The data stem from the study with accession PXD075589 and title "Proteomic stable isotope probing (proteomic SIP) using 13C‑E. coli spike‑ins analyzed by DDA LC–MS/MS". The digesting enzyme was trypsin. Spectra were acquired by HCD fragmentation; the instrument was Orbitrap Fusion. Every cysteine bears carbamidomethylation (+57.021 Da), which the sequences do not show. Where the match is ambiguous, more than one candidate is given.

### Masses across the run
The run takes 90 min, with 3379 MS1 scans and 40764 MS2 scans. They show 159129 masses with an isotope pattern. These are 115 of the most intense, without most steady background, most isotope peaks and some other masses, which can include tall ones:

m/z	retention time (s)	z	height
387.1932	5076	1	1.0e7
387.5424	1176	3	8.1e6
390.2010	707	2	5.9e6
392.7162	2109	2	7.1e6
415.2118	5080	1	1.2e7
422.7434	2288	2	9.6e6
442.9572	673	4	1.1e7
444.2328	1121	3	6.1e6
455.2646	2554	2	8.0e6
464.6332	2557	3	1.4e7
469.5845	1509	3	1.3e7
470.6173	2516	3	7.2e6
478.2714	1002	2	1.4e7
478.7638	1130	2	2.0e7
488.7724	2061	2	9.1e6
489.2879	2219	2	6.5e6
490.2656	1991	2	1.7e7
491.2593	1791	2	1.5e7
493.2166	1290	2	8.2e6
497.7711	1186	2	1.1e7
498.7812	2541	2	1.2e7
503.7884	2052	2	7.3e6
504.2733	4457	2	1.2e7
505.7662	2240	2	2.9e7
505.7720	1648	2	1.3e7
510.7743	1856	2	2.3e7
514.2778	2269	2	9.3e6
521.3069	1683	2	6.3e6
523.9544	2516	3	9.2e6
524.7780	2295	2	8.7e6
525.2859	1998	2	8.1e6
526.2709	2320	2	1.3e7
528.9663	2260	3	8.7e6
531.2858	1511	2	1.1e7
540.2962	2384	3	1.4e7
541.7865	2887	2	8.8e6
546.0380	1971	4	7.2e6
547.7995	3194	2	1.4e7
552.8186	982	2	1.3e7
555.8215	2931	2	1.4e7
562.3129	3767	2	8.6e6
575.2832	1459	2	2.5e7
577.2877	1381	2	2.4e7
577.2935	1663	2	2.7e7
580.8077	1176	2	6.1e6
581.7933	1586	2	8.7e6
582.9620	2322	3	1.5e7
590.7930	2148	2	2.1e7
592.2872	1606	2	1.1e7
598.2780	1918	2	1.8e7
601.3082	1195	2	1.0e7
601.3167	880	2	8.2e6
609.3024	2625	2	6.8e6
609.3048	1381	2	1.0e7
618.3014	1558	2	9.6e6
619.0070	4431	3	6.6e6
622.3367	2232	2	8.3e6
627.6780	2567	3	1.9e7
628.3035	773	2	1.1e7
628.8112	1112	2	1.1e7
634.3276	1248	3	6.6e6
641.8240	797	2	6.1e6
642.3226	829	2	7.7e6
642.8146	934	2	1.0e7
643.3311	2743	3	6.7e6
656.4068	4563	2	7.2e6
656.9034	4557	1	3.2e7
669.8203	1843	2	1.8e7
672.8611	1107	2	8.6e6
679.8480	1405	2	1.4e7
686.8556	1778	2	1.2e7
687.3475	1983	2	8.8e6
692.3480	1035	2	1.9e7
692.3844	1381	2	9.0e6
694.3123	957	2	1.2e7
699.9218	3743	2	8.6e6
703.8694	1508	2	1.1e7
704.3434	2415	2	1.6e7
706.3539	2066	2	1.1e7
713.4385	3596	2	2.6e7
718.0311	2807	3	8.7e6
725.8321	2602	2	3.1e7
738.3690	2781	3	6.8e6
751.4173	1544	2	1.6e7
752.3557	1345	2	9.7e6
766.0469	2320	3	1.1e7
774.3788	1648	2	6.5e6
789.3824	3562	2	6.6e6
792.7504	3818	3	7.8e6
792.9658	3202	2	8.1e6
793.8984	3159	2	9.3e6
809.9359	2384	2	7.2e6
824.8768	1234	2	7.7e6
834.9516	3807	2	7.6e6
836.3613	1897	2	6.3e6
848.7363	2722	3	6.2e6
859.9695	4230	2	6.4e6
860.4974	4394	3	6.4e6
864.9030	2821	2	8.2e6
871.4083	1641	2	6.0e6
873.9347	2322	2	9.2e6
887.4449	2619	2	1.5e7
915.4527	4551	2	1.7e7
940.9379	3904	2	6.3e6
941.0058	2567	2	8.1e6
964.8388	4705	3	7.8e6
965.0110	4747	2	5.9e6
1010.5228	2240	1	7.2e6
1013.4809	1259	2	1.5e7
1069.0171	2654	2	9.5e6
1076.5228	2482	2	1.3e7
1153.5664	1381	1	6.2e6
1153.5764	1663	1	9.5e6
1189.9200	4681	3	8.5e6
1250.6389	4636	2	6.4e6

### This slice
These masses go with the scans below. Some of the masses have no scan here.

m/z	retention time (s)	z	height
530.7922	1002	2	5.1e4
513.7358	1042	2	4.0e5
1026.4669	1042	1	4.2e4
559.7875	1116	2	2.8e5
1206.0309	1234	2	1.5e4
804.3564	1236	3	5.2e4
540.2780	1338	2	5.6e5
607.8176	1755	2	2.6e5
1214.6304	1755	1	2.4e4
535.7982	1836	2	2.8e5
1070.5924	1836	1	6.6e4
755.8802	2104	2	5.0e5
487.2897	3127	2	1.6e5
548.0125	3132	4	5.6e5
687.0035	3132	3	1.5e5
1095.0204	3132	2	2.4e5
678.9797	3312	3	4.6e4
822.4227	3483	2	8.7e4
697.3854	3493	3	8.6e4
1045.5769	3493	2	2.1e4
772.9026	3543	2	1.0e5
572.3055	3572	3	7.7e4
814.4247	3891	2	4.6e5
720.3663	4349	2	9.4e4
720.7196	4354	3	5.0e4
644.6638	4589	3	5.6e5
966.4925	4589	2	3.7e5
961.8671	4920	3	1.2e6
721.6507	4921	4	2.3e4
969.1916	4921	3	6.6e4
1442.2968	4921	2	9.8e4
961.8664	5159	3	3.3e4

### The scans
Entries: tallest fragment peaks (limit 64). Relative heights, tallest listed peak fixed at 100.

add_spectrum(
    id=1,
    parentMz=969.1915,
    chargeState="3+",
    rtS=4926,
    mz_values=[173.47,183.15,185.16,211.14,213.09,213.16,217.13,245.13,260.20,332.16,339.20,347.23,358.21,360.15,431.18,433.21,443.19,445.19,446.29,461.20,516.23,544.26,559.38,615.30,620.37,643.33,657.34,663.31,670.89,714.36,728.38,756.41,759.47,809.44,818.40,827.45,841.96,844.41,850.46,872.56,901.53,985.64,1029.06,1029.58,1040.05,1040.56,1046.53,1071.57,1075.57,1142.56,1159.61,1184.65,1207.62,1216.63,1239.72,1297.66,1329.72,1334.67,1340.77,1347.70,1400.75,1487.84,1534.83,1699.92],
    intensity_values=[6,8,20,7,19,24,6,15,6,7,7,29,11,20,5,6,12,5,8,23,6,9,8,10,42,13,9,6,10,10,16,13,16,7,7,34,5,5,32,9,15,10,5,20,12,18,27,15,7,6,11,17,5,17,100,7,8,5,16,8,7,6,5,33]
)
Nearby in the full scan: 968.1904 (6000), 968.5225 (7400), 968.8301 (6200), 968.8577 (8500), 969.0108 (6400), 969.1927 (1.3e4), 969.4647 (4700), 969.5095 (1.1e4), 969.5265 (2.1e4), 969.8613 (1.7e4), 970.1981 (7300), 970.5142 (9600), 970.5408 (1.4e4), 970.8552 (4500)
Peak assignments:
IP-CO internal	183.15
a2	185.16
IP internal	211.14
b2	213.16
PF-CO internal	217.13
PF internal	245.13
y2	260.20
PLQ internal	339.20
y3	347.23
PFI internal	358.21
VDTD internal	431.18
DTDI internal	445.19
y4	446.29
y5	559.38
y11(2+)	620.37
b6	643.33
y12(2+)	670.89
b7	756.41
b8-H2O	809.44
b8	827.45
y8	901.53
y9	1029.58
y18(2+)	1040.05
y18(2+)+i	1040.56
b10	1071.57
y19(2+)	1075.57
b11	1184.65
y11	1239.72
y23(2+)	1297.66
y12	1340.77
y13	1487.84
Candidate: VLVDTDIAPFIPDFTPLQNEVLVSLK + a sodium ion in place of a proton (+21.982 Da) (site open)
Estimated probability: 0.90

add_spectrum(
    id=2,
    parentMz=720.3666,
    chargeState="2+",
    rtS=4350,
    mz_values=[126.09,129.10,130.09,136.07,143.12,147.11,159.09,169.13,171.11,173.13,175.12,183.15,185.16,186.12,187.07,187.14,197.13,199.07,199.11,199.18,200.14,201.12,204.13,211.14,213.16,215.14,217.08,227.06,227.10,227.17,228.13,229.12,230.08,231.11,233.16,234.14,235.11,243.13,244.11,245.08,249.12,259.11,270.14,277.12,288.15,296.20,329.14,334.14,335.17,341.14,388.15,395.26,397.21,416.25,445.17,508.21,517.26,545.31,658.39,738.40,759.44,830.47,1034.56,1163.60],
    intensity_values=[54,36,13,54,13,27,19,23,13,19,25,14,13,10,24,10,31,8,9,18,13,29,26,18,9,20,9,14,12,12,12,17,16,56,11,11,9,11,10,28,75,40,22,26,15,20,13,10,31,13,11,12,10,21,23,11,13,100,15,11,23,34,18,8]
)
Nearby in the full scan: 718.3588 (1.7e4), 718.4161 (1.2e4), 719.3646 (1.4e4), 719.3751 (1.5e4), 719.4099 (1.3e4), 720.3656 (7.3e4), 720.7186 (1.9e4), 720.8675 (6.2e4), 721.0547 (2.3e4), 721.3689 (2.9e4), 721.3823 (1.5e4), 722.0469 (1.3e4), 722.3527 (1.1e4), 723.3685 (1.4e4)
Peak assignments:
y1-H2O	129.10
y1-NH3	130.09
y1	147.11
y2-H2O	186.12
y2	204.13
a2	249.12
b2-H2O	259.11
b2	277.12
FEG internal	334.14
y3	335.17
b3-H2O	388.15
b4-H2O	445.17
y5	545.31
y6	658.39
y7	759.44
y8	830.47
y10	1034.56
y11	1163.60
Candidate: EFEGFATLPLMGK
Estimated probability: 0.99

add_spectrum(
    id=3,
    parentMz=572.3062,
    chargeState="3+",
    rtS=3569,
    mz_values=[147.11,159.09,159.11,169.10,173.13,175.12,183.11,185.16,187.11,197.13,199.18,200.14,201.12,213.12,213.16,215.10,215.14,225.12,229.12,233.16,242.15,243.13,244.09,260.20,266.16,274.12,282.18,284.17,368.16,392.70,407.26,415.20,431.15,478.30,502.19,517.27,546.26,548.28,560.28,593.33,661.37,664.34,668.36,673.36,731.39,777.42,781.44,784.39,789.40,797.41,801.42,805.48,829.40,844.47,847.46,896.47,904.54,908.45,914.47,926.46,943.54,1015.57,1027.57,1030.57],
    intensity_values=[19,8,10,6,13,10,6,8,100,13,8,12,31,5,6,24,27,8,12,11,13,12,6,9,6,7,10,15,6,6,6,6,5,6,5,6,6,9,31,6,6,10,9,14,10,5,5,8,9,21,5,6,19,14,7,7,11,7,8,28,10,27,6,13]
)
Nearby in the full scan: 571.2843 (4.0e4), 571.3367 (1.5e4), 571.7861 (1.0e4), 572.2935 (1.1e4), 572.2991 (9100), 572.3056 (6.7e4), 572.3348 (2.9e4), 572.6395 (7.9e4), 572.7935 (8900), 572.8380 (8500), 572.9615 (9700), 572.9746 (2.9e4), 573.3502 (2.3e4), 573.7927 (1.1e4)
Peak assignments:
y1	147.11
a2	215.14
b2-H2O	225.12
b2	243.13
y2-H2O	266.16
y2	284.17
y6-NH3(2+)	392.70
y4	560.28
b6-H2O	668.36
y5	673.36
b7-H2O	781.44
y6-NH3	784.39
y6	801.42
b8-H2O	896.47
b8	914.47
Candidate: ELLKDSLDQIFEHK
Estimated probability: 0.90

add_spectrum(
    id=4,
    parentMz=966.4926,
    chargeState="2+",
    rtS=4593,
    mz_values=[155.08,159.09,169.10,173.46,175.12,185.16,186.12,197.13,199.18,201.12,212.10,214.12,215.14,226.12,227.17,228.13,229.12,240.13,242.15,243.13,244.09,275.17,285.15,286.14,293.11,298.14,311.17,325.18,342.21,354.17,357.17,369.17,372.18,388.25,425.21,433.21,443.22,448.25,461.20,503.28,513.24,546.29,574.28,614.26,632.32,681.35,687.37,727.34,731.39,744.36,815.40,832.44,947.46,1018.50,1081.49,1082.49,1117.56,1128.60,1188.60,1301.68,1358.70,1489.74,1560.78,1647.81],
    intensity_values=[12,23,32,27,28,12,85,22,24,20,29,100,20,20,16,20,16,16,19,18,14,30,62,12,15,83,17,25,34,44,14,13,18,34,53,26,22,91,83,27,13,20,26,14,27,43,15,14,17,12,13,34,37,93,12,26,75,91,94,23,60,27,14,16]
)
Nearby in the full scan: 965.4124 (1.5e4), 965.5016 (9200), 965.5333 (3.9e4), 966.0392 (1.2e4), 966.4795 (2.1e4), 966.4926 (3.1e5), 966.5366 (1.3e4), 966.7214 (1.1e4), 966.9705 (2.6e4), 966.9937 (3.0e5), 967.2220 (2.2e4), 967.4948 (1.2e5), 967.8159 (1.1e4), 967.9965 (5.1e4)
Peak assignments:
a2	186.12
y2-NH3	201.12
b2	214.12
VE internal	229.12
GLA internal	242.15
y3	275.17
b3	285.15
VAD internal	286.14
b4-H2O	354.17
AVAD internal	357.17
b4	372.18
y4	388.25
b5-H2O	425.21
b5	443.22
y5	503.28
b7-NH3	614.26
y6	632.32
b8-NH3	727.34
y7	731.39
b8	744.36
b9	815.40
y8	832.44
y9	947.46
y10	1018.50
y11	1117.56
y12	1188.60
y13	1301.68
y14	1358.70
y15	1489.74
y16	1560.78
y17	1647.81
Candidate: NVASAMGLAVADTVEDLGAK
Estimated probability: 0.99

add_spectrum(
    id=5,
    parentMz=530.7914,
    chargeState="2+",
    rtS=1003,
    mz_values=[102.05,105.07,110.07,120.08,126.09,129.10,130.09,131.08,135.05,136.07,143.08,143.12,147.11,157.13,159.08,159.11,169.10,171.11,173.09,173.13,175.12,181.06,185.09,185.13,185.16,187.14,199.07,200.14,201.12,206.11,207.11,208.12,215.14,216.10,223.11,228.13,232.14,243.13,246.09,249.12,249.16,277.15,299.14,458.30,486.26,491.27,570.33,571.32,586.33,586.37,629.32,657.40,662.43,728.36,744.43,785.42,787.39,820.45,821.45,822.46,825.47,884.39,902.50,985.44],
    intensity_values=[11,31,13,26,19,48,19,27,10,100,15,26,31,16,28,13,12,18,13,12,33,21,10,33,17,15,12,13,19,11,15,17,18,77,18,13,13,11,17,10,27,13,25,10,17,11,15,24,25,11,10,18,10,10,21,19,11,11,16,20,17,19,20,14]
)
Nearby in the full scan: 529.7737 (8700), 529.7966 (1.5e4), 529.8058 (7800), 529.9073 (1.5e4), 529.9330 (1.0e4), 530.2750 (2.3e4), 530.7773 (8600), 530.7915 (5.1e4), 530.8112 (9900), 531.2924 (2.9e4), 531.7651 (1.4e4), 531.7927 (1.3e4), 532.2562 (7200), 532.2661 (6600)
Peak assignments:
a2	131.08
b2	159.08
y1	175.12
b3	216.10
y2	232.14
b4-H2O	299.14
y4	458.30
y5	586.37
y6	657.40
y7	744.43
y9	902.50
Candidate: SAGTSAQILGR
Estimated probability: 0.99

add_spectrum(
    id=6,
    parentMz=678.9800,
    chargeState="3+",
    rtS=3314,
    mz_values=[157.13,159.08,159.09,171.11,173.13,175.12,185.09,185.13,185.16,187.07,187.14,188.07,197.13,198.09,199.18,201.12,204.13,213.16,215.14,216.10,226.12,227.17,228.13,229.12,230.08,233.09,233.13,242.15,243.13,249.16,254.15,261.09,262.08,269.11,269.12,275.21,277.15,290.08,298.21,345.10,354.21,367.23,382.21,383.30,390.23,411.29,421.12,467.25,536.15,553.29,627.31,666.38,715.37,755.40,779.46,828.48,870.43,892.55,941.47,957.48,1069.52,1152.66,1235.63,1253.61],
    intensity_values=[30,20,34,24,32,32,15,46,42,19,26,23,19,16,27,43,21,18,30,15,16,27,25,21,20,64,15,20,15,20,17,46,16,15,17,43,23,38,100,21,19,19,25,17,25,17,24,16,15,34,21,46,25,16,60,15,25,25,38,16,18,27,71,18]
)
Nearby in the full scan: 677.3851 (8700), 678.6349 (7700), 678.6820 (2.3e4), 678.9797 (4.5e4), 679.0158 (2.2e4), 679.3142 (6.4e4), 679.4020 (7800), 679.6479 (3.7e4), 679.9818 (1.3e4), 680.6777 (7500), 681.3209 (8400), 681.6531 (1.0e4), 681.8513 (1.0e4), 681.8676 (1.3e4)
Peak assignments:
a2	233.09
b2	261.09
y2	275.21
y4(2+)	277.15
y3	390.23
b3	421.12
b4	536.15
y4	553.29
y5	666.38
y6	779.46
y7	892.55
y9	1152.66
Candidate: MECDMESPYILIYDKK
Estimated probability: 0.75

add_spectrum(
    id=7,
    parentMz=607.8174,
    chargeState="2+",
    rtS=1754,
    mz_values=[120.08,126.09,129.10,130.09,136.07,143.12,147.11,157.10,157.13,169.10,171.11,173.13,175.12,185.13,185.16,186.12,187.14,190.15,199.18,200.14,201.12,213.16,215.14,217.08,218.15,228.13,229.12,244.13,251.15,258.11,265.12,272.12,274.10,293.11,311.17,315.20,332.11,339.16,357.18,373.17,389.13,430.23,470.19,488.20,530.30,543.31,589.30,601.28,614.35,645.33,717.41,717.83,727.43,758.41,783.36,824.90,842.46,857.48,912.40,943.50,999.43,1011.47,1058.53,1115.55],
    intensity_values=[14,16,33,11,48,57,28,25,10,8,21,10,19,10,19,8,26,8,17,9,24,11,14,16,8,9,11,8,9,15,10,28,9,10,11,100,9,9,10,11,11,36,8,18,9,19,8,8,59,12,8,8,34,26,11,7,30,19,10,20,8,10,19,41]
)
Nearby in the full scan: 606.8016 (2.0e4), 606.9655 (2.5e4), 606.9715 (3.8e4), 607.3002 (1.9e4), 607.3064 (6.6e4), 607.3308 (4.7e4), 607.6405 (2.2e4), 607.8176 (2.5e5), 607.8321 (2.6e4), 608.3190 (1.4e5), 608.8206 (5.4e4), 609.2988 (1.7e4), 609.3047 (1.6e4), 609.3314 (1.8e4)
Peak assignments:
a2	129.10
y1-NH3	130.09
y1	147.11
b2	157.10
IA-CO internal	157.13
PA internal	169.10
IA internal	185.13
y2-H2O	200.14
y2-NH3	201.12
DT internal	217.08
y2	218.15
DI internal	229.12
a3	244.13
b3	272.12
GDT internal	274.10
y3	315.20
DTD internal	332.11
b4	373.17
GDTD internal	389.13
y4	430.23
b5-H2O	470.19
b5	488.20
y5	543.31
b6	601.28
y6	614.35
y7	727.43
y8	842.46
y9	943.50
y10	1058.53
y11	1115.55
Candidate: VGDTDIAIDPAK
Estimated probability: 0.99

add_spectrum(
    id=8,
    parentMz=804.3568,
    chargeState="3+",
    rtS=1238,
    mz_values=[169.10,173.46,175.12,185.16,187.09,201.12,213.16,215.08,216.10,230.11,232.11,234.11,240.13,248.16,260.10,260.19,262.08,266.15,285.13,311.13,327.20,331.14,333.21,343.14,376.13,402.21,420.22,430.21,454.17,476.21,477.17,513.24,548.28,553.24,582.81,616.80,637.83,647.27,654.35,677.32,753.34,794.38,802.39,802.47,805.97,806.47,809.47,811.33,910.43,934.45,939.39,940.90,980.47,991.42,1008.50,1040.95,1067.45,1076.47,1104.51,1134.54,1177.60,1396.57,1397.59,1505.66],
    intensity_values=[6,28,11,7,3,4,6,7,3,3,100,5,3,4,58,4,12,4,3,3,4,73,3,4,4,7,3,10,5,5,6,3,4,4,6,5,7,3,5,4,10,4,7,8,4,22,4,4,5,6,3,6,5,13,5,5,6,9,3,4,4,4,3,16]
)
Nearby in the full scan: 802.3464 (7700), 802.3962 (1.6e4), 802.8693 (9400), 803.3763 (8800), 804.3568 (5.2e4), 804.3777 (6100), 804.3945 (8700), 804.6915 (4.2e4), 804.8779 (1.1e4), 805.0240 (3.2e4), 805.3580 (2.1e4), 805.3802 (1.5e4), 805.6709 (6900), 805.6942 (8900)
Peak assignments:
VT internal	201.12
SQ internal	216.10
a2	232.11
b2	260.10
y2	260.19
TC internal	262.08
b3	331.14
CSQ internal	376.13
y3-H2O	402.21
y3	420.22
b4	430.21
TCSQ internal	477.17
b5-H2O	513.24
y4	548.28
y5	677.32
y12(2+)	753.34
y15(2+)	940.90
y16(2+)	991.42
y17(2+)	1040.95
y18(2+)	1076.47
y9	1134.54
y12	1505.66
Candidate: CVAVTCSQPCNAEEKEQCLK
Estimated probability: 0.99

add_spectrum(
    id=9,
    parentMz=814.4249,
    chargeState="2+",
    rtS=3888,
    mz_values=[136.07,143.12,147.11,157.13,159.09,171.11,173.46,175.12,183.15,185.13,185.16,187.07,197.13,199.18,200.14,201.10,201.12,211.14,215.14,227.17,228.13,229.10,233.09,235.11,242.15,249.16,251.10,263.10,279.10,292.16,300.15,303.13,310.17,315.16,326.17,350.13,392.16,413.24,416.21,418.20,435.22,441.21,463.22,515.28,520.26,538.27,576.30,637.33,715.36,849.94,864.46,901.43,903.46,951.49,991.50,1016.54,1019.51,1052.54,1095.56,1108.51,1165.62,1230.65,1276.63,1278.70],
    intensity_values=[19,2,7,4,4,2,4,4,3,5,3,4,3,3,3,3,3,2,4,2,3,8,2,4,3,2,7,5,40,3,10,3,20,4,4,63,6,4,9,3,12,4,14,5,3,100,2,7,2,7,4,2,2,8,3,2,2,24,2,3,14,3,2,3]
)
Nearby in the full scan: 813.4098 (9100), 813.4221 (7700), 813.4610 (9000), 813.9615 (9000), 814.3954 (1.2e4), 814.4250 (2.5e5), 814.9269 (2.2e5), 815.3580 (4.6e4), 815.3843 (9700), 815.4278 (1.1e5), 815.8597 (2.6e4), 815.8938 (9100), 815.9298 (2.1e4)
Peak assignments:
Imm-Y	136.07
y1	147.11
AL-CO internal	157.13
AL internal	185.13
DA internal	187.07
VP internal	197.13
LI-CO internal	199.18
NL-CO internal	200.14
PM-CO internal	201.10
IT internal	215.14
LI internal	227.17
NL internal	228.13
PM internal	229.10
a2	251.10
b2	279.10
y2-H2O	292.16
DAL internal	300.15
TSN internal	303.13
y2	310.17
SNL internal	315.16
b3	350.13
PMY internal	392.16
DALI internal	413.24
ITSN internal	416.21
a4	435.22
y3	441.21
b4	463.22
y4-H2O	520.26
y4	538.27
b5	576.30
y5	637.33
y7	864.46
y8	951.49
b9	991.50
y9	1052.54
y10	1165.62
y11	1278.70
Candidate: YDALITSNLVPMYK
Estimated probability: 0.99

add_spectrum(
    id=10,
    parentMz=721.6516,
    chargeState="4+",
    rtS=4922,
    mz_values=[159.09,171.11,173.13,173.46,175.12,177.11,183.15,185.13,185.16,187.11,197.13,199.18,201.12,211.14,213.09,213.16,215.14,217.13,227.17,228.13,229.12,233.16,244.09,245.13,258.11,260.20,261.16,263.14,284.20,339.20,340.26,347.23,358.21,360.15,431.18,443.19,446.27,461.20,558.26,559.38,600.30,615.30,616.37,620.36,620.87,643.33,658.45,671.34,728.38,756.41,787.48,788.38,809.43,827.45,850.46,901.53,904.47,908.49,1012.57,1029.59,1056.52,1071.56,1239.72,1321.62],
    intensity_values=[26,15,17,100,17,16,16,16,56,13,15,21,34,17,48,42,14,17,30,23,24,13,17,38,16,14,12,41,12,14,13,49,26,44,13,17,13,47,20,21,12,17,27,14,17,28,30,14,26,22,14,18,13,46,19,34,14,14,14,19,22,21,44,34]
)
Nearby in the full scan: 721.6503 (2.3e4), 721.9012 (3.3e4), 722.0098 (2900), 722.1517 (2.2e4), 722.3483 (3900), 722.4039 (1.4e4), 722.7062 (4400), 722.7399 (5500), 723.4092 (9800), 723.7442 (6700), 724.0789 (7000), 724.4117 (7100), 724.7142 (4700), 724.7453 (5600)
Compared with scan 1, this peptide measures about 21.98 Da lighter. Shared peaks include that scan's b10, y2, y3, y5, y8, y9, y11 and y11(2+).
Peak assignments:
a2	185.16
b2	213.16
y4-NH3(2+)	215.14
y2	260.20
PLQ internal	339.20
y3	347.23
PFI internal	358.21
PDF internal	360.15
VDTD internal	431.18
PDFT internal	461.20
PDFTP internal	558.26
y5	559.38
y11(2+)	620.36
y11(2+)+i	620.87
b6	643.33
y6	658.45
PDFTPL internal	671.34
b7	756.41
y7	787.48
b8-H2O	809.43
b8	827.45
y15(2+)	850.46
y8	901.53
y9-NH3	1012.57
y9	1029.59
b10	1071.56
y11	1239.72
Candidate: VLVDTDIAPFIPDFTPLQNEVLVSLK
Estimated probability: 0.99

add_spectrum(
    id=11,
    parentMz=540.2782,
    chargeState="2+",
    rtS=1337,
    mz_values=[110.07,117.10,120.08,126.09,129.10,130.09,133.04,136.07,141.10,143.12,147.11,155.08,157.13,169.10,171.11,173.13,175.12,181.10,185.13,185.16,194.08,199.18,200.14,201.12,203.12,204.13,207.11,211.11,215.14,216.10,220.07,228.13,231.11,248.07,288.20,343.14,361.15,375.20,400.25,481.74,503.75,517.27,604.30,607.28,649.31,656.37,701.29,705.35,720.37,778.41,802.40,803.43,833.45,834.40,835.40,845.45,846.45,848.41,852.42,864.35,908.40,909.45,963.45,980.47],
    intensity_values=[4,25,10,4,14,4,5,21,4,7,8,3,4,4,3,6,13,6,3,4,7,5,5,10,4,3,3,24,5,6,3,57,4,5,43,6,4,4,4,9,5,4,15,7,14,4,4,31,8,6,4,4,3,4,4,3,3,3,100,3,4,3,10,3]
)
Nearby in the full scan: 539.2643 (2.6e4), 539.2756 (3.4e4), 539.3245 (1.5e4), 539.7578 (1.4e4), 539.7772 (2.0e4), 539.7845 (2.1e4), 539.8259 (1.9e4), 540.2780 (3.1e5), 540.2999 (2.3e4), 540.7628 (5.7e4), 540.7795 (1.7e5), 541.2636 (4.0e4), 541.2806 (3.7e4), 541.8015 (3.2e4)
Peak assignments:
Imm-F	120.08
y1	175.12
a2	200.14
b2-NH3	211.11
b2	228.13
y2	288.20
b3	375.20
y8-H2O(2+)	481.74
y4	517.27
y5	604.30
y6	705.35
y7-H2O	834.40
y7-NH3	835.40
y7	852.42
y8-NH3	963.45
y8	980.47
Candidate: VQFTSNDIR
Estimated probability: 0.99

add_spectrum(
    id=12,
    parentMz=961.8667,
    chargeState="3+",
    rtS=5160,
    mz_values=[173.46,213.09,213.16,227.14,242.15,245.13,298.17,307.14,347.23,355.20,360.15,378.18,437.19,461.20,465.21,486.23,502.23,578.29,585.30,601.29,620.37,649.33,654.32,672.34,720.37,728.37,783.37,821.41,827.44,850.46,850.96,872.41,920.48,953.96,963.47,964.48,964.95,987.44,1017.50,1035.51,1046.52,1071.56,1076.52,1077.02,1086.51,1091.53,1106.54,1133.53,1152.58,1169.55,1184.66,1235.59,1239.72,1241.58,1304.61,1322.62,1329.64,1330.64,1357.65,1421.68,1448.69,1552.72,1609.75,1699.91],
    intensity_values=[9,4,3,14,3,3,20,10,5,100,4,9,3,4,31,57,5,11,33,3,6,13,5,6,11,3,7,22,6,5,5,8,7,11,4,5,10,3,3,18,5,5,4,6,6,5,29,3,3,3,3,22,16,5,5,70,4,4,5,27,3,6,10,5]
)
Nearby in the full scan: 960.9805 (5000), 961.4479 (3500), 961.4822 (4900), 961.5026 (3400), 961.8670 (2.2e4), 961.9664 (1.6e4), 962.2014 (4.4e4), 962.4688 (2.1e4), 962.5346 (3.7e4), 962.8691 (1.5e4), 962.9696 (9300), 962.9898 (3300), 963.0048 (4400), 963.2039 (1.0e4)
Same neutral mass as scan 10, in a different charge state, but 4 min later. Shared peaks include that scan's b2, b8, b10, y3, y11, y11(2+) and y15(2+).
Peak assignments:
b2	213.16
y3	347.23
y11(2+)	620.37
b8	827.44
y15(2+)	850.46
y15(2+)+i	850.96
b10	1071.56
b11	1184.66
y11	1239.72
y15	1699.91
Candidate: VLVDTDIAPFIPDFTPLQNEVLVSLK
Estimated probability: 0.60

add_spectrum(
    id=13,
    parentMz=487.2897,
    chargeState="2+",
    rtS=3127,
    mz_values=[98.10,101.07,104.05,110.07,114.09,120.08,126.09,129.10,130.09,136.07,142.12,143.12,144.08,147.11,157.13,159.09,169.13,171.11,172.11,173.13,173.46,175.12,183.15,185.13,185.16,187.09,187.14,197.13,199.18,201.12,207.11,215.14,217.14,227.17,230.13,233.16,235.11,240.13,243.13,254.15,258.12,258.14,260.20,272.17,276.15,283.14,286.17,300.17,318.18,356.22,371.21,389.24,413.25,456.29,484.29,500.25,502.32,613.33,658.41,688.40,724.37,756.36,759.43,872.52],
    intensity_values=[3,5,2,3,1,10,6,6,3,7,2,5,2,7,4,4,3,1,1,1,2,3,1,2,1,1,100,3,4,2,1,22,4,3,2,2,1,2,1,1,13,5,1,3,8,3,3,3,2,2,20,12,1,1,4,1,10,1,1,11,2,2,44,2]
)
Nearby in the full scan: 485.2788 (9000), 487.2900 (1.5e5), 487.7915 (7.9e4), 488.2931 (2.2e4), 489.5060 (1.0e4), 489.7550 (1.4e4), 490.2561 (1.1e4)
Peak assignments:
y1-H2O	129.10
y1-NH3	130.09
y1	147.11
LA-CO internal	157.13
Imm-W	159.09
LA internal	185.13
a2	187.14
b2-H2O	197.13
LI-CO internal	199.18
b2	215.14
LI internal	227.17
AW-CO internal	230.13
IE internal	243.13
AW internal	258.12
y2-H2O	258.14
WL-CO internal	272.17
y2	276.15
b3	286.17
WL internal	300.17
LIE internal	356.22
LAW internal	371.21
y3	389.24
WLI internal	413.25
LAWL internal	484.29
y4	502.32
y5	688.40
y6	759.43
y7	872.52
Candidate: TLAWLIEK
Estimated probability: 0.50
Alternative assignments: TLAWILEK (confidence 0.50)
Leucine and isoleucine cannot be told apart here.

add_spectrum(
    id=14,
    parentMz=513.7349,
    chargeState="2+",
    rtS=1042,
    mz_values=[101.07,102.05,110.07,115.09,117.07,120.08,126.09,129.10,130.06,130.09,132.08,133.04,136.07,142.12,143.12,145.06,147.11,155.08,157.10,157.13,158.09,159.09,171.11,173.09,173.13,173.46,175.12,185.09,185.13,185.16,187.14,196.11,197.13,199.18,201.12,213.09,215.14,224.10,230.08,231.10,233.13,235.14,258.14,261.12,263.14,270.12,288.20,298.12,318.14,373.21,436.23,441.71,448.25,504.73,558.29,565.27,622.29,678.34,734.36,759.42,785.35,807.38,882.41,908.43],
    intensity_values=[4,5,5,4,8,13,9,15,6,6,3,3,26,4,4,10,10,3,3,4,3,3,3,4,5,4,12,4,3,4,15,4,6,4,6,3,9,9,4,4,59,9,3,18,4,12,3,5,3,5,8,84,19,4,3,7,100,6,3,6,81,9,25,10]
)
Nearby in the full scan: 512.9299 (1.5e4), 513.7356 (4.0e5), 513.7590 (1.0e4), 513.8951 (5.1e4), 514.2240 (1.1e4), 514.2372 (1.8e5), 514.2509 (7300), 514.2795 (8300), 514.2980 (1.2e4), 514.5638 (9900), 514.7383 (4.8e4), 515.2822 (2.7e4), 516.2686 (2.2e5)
Peak assignments:
Imm-E	102.05
a2	117.07
Imm-F	120.08
Imm-Y	136.07
b2	145.06
SP-CO internal	157.10
y1-NH3	158.09
y1	175.12
SP internal	185.09
b3-H2O	224.10
PY-CO internal	233.13
PY internal	261.12
PYG internal	318.14
y3	436.23
y7(2+)	441.71
precursor-H2O(2+)	504.73
y4	565.27
y5	622.29
y6	785.35
y7	882.41
Candidate: GSPYGENFR
Estimated probability: 0.99

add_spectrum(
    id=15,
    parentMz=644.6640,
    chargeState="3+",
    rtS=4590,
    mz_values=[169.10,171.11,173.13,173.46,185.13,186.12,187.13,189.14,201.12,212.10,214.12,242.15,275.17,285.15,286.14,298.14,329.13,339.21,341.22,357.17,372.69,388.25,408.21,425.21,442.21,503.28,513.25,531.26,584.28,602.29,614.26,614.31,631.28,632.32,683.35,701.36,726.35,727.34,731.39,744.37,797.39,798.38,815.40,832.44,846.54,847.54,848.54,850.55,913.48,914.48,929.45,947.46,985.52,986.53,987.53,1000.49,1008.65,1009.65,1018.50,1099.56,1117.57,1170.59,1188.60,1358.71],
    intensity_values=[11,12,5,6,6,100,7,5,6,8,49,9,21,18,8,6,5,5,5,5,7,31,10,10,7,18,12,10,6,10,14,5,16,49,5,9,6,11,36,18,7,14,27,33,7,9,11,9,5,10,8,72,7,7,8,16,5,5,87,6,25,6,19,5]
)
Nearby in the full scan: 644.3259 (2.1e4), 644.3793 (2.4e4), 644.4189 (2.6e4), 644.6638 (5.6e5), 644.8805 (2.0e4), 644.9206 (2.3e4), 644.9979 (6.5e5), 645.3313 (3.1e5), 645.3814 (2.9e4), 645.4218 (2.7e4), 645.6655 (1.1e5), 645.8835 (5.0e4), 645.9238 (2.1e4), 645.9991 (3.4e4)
The same neutral mass as scan 4, at another charge and at about the same time. The peaks in common include scan 4's y6, y7, y8, y9, y10, y11, y12 and y14.
Peak assignments:
VA internal	171.11
LA internal	185.13
a2	186.12
y2-NH3	201.12
b2	214.12
GLA internal	242.15
y3	275.17
b3	285.15
VAD internal	286.14
GLAV internal	341.22
AVAD internal	357.17
y4	388.25
y8-NH3(2+)	408.21
b5-H2O	425.21
y5	503.28
b7-NH3	614.26
y6-H2O	614.31
b7	631.28
y6	632.32
b8-H2O	726.35
b8-NH3	727.34
y7	731.39
b8	744.37
b9-H2O	797.39
b9-NH3	798.38
b9	815.40
y8	832.44
b10	914.48
y9-H2O	929.45
y9	947.46
y10-H2O	1000.49
y10	1018.50
y11-H2O	1099.56
y11	1117.57
y12-H2O	1170.59
y12	1188.60
y14	1358.71
Candidate: NVASAMGLAVADTVEDLGAK
Estimated probability: 0.99

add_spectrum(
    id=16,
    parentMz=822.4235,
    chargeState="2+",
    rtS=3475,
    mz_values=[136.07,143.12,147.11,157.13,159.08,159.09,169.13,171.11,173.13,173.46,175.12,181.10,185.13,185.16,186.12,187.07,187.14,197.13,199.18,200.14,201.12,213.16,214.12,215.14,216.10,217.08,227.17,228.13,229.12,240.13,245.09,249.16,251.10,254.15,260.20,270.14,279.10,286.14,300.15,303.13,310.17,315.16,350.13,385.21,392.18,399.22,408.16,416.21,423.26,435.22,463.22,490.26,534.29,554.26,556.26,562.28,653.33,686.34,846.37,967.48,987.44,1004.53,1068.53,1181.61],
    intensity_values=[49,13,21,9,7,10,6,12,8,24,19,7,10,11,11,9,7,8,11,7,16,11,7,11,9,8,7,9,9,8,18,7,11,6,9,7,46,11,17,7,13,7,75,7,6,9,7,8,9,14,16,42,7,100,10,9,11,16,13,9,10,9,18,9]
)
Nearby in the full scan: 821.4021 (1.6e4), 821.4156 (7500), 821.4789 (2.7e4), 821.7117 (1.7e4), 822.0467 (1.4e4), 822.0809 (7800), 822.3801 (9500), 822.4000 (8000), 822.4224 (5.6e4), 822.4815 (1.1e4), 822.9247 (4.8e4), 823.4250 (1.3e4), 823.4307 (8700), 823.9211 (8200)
Compared with scan 9, this peptide measures about 16.00 Da heavier. The peaks in common include that scan's b2, b3, b4, y1 and y2. Shifted by that mass: that scan's y4 to 554.26, y5 to 653.33, y8 to 967.48, y9 to 1068.53, y10 to 1181.61.
Peak assignments:
Imm-Y	136.07
y1	147.11
AL-CO internal	157.13
DA-CO internal	159.08
VP-CO internal	169.13
AL internal	185.13
LV-CO internal	185.16
DA internal	187.07
IT-CO internal	187.14
VP internal	197.13
LI-CO internal	199.18
NL-CO internal	200.14
LV internal	213.16
IT internal	215.14
LI internal	227.17
NL internal	228.13
PM[+15.9949] internal	245.09
a2	251.10
b2	279.10
DAL internal	300.15
TSN internal	303.13
y2	310.17
SNL internal	315.16
b3	350.13
PM[+15.9949]Y internal	408.16
ITSN internal	416.21
a4	435.22
b4	463.22
y4-CH4SO	490.26
y4	554.26
y5	653.33
y8	967.48
y9-CH4SO	1004.53
y9	1068.53
y10	1181.61
Candidate: YDALITSNLVPM[+15.9949]YK
Estimated probability: 0.99

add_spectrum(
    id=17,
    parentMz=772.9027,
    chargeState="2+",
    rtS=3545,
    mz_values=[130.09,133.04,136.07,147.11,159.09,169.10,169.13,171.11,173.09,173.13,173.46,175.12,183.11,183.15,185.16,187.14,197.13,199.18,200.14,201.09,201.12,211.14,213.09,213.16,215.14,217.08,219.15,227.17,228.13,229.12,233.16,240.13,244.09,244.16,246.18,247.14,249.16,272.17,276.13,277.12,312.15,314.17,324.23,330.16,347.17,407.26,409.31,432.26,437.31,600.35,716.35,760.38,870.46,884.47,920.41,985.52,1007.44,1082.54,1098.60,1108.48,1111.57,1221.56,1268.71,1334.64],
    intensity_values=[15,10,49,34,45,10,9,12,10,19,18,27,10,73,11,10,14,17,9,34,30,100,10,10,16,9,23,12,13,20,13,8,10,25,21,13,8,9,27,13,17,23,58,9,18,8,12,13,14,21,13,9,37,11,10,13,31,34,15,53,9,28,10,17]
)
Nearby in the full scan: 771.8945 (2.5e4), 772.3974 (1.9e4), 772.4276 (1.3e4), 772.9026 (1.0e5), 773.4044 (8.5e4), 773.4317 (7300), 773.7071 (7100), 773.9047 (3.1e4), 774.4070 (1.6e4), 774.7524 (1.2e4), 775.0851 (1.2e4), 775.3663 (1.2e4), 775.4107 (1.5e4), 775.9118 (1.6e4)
Peak assignments:
y1-NH3	130.09
Imm-C(cam)	133.04
y1	147.11
Imm-W	159.09
PA internal	169.10
a2	183.15
LT-CO internal	187.14
LT-H2O internal	197.13
IL-CO internal	199.18
b2	211.14
LT internal	215.14
IL internal	227.17
y2	246.18
b3	324.23
a4	409.31
y3	432.26
b4	437.31
y5	600.35
y12(2+)	716.35
y6	760.38
y7	920.41
y8	1007.44
y9	1108.48
y10	1221.56
y11	1334.64
Candidate: LPILTSCCPAWVK
Estimated probability: 0.99

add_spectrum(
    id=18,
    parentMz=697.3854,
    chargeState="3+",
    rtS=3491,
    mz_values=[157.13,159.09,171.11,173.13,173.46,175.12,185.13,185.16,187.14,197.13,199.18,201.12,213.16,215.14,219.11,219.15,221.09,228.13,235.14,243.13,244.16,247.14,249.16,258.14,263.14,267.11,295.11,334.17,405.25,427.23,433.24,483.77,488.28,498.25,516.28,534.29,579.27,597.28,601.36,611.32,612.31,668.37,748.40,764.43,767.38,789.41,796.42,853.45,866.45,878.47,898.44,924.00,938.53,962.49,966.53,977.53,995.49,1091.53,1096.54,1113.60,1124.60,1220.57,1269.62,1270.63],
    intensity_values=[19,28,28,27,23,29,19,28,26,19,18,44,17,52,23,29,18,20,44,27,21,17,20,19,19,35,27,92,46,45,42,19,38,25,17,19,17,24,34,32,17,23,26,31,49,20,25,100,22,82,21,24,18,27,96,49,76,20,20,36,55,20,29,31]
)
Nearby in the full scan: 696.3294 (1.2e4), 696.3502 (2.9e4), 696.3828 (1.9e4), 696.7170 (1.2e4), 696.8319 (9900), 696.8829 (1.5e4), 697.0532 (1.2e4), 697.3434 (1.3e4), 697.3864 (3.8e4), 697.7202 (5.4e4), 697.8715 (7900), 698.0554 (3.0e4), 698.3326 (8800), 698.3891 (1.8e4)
Peak assignments:
b3-H2O(2+)	175.12
y2-NH3	258.14
b8(2+)	427.23
b9(2+)	483.77
y4	488.28
y5	601.36
b6	668.37
y6	764.43
y14-NH3(2+)	789.41
b7	796.42
b8	853.45
y7	878.47
a9	938.53
b9	966.53
y8	977.53
b10	1113.60
y9	1124.60
Candidate: LRPETAQGIFVNYLNVQK
Estimated probability: 0.99

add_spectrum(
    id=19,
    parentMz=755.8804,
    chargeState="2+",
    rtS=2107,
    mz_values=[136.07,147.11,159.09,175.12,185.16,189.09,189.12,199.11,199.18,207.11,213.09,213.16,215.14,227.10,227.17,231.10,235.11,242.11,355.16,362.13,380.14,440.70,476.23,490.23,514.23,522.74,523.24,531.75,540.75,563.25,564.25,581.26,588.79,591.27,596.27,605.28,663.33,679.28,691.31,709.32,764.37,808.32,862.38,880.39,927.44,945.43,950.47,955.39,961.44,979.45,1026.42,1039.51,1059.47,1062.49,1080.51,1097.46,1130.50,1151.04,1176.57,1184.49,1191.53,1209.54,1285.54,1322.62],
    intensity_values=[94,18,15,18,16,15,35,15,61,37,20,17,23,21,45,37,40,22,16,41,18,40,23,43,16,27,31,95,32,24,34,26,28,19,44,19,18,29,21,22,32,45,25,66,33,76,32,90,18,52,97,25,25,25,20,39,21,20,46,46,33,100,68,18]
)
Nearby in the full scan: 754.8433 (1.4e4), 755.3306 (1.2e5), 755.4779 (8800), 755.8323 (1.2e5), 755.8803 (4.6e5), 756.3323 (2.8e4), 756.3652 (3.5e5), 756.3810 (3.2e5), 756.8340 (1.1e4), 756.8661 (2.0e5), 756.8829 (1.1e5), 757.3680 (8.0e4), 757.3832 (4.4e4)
Peak assignments:
y2	189.12
b10(2+)	440.70
b11(2+)	490.23
b12-H2O(2+)	531.75
b12(2+)	540.75
b6-H2O	563.25
b6	581.26
b13-H2O(2+)	596.27
b13(2+)	605.28
b8-H2O	691.31
b8	709.32
b10-H2O	862.38
b10	880.39
b11-H2O	961.44
b11	979.45
b12-H2O	1062.49
b12	1080.51
b13-H2O	1191.53
b13	1209.54
b14	1322.62
Candidate: EGGHTVGAGNVTEIVA
Estimated probability: 0.90
Further peaks fit a co-eluting peptide: LLTSAAFEDCQTR (2+), giving y1 175.12, b2 227.17, y4 564.25, y5 679.28, y6 808.32, y7 955.39, y8 1026.42, y9 1097.46, y10 1184.49, y11 1285.54

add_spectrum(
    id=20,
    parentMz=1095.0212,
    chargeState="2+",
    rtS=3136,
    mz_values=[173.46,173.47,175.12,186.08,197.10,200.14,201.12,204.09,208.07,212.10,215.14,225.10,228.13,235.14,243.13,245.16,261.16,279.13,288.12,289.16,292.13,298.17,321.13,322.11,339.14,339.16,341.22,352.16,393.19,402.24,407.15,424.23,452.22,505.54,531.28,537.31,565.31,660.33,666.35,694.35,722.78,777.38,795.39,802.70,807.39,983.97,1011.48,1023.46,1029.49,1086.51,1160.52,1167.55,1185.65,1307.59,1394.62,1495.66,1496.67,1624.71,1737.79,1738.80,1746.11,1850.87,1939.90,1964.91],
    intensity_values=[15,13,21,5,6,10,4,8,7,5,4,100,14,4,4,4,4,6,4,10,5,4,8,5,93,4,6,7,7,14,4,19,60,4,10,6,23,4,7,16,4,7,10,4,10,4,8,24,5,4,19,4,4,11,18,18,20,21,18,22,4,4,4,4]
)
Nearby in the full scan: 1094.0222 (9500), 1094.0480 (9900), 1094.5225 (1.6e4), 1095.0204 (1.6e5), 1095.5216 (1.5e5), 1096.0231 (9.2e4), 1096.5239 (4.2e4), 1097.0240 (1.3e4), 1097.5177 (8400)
Peak assignments:
y1	175.12
a2	197.10
NI-CO internal	200.14
LE-CO internal	215.14
b2	225.10
NI internal	228.13
LE internal	243.13
y2	289.16
b3-H2O	321.13
b3-NH3	322.11
b3	339.14
NIL internal	341.22
y3	402.24
a4	424.23
b4	452.22
y4	531.28
a5	537.31
b5	565.31
y5	660.33
a6	666.35
b6	694.35
b7-H2O	777.38
b7	795.39
y6	807.39
b9-H2O	1011.48
y8	1023.46
b9	1029.49
precursor-NH3(2+)	1086.51
y9	1160.52
y10	1307.59
y11	1394.62
y12	1495.66
y12+i	1496.67
y13	1624.71
y14	1737.79
y14+i	1738.80
y15	1850.87
y16	1964.91
Candidate: SHNILETSFHSEFEEINR
Estimated probability: 0.99

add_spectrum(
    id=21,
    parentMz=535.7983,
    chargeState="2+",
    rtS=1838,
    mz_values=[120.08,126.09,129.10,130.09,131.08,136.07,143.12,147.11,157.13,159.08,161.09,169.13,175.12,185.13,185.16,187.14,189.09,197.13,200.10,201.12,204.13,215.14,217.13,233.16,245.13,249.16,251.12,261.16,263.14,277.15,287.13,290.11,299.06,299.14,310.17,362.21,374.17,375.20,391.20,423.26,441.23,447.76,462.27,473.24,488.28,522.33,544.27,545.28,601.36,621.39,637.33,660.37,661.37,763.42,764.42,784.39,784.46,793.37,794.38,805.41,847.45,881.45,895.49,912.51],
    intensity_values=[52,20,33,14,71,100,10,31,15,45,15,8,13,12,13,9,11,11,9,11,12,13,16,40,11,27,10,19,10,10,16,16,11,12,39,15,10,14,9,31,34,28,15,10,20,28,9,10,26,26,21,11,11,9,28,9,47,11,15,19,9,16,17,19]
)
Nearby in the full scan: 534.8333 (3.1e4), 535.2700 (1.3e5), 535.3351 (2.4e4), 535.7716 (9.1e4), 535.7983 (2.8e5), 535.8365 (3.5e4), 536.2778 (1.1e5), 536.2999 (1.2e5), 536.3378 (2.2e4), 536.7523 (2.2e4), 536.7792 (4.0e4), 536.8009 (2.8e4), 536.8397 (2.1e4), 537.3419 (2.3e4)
Peak assignments:
y1-H2O	129.10
y1-NH3	130.09
a2	131.08
Imm-Y	136.07
y1	147.11
b2	159.08
b3	287.13
y2	310.17
YVV internal	362.21
QYV internal	391.20
y3	423.26
y4	522.33
y5	621.39
y6	784.46
y7-NH3	895.49
y7	912.51
Candidate: SAQYVVLYK
Estimated probability: 0.99

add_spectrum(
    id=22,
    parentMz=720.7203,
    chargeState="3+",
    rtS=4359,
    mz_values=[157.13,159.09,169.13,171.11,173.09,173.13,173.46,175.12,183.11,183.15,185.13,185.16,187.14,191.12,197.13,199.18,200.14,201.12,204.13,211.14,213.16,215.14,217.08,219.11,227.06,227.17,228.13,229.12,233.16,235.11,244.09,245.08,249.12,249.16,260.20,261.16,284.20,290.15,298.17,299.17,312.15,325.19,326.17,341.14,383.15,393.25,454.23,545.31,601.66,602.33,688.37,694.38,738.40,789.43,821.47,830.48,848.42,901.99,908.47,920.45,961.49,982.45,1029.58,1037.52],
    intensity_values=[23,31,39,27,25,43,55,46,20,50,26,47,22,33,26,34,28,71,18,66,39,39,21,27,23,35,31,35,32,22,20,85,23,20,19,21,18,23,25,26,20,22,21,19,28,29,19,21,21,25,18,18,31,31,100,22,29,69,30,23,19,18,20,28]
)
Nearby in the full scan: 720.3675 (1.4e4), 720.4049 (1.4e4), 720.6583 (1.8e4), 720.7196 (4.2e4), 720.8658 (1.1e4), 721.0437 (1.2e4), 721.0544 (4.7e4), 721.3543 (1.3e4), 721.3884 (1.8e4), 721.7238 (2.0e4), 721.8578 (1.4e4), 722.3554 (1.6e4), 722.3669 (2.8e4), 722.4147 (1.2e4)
Peak assignments:
a2	217.08
b2-H2O	227.06
b2	245.08
y15(3+)	601.66
y10-H2O(2+)	602.33
y6	738.40
y15(2+)	901.99
Candidate: EDIPENIKEQLIVELYSK
Estimated probability: 0.40

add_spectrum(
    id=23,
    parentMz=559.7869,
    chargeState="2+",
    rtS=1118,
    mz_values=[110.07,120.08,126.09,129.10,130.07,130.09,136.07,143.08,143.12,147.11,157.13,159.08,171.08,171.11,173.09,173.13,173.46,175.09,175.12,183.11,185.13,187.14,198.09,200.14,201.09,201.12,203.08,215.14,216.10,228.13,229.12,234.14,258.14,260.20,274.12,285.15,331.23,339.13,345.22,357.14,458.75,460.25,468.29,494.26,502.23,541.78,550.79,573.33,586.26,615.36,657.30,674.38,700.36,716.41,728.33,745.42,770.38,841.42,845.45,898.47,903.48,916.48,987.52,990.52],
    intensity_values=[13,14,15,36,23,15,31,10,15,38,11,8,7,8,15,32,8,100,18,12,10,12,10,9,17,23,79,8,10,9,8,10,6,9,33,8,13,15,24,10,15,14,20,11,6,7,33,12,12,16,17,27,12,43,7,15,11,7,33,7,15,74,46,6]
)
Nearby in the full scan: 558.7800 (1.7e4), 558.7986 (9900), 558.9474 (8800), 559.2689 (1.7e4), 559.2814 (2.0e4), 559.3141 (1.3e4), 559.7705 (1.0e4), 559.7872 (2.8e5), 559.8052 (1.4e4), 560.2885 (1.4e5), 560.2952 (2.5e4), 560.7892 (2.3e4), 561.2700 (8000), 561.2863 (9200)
Peak assignments:
Imm-H	110.07
Imm-F	120.08
y1-H2O	129.10
y1-NH3	130.09
AA internal	143.08
y1	147.11
AL-CO internal	157.13
AE-CO internal	173.09
a2	175.09
AL internal	185.13
AE internal	201.09
b2	203.08
y2	260.20
b3	274.12
y3	331.23
y8(2+)	458.75
y4	468.29
y9(2+)	494.26
y5	615.36
y6	716.41
y7	845.45
y8-H2O	898.47
y8	916.48
y9	987.52
Candidate: MAAETFHALK
Estimated probability: 0.99

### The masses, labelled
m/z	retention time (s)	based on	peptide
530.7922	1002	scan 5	SAGTSAQILGR
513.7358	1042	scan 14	GSPYGENFR
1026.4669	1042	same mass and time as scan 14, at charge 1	GSPYGENFR
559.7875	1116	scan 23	MAAETFHALK
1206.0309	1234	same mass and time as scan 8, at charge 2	CVAVTCSQPCNAEEKEQCLK
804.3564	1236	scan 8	CVAVTCSQPCNAEEKEQCLK
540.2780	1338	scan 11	VQFTSNDIR
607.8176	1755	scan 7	VGDTDIAIDPAK
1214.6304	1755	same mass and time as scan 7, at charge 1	VGDTDIAIDPAK
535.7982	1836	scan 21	SAQYVVLYK
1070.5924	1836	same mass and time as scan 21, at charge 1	SAQYVVLYK
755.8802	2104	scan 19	EGGHTVGAGNVTEIVA
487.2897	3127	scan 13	TLAWLIEK (I or L uncertain)
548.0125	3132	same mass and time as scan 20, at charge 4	SHNILETSFHSEFEEINR
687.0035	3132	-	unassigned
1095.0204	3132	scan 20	SHNILETSFHSEFEEINR
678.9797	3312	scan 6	MECDMESPYILIYDKK (uncertain)
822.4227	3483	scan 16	YDALITSNLVPM[+15.9949]YK
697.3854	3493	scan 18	LRPETAQGIFVNYLNVQK
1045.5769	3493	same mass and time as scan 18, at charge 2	LRPETAQGIFVNYLNVQK
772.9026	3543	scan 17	LPILTSCCPAWVK
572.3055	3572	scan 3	ELLKDSLDQIFEHK
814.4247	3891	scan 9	YDALITSNLVPMYK
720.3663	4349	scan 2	EFEGFATLPLMGK
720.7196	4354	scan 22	EDIPENIKEQLIVELYSK (only a guess)
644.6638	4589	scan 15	NVASAMGLAVADTVEDLGAK
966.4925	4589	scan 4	NVASAMGLAVADTVEDLGAK
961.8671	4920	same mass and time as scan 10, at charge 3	VLVDTDIAPFIPDFTPLQNEVLVSLK
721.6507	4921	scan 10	VLVDTDIAPFIPDFTPLQNEVLVSLK
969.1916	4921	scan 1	VLVDTDIAPFIPDFTPLQNEVLVSLK plus a sodium ion in place of a proton (+21.982 Da), site not determined
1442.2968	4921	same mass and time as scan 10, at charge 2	VLVDTDIAPFIPDFTPLQNEVLVSLK
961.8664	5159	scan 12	VLVDTDIAPFIPDFTPLQNEVLVSLK (uncertain)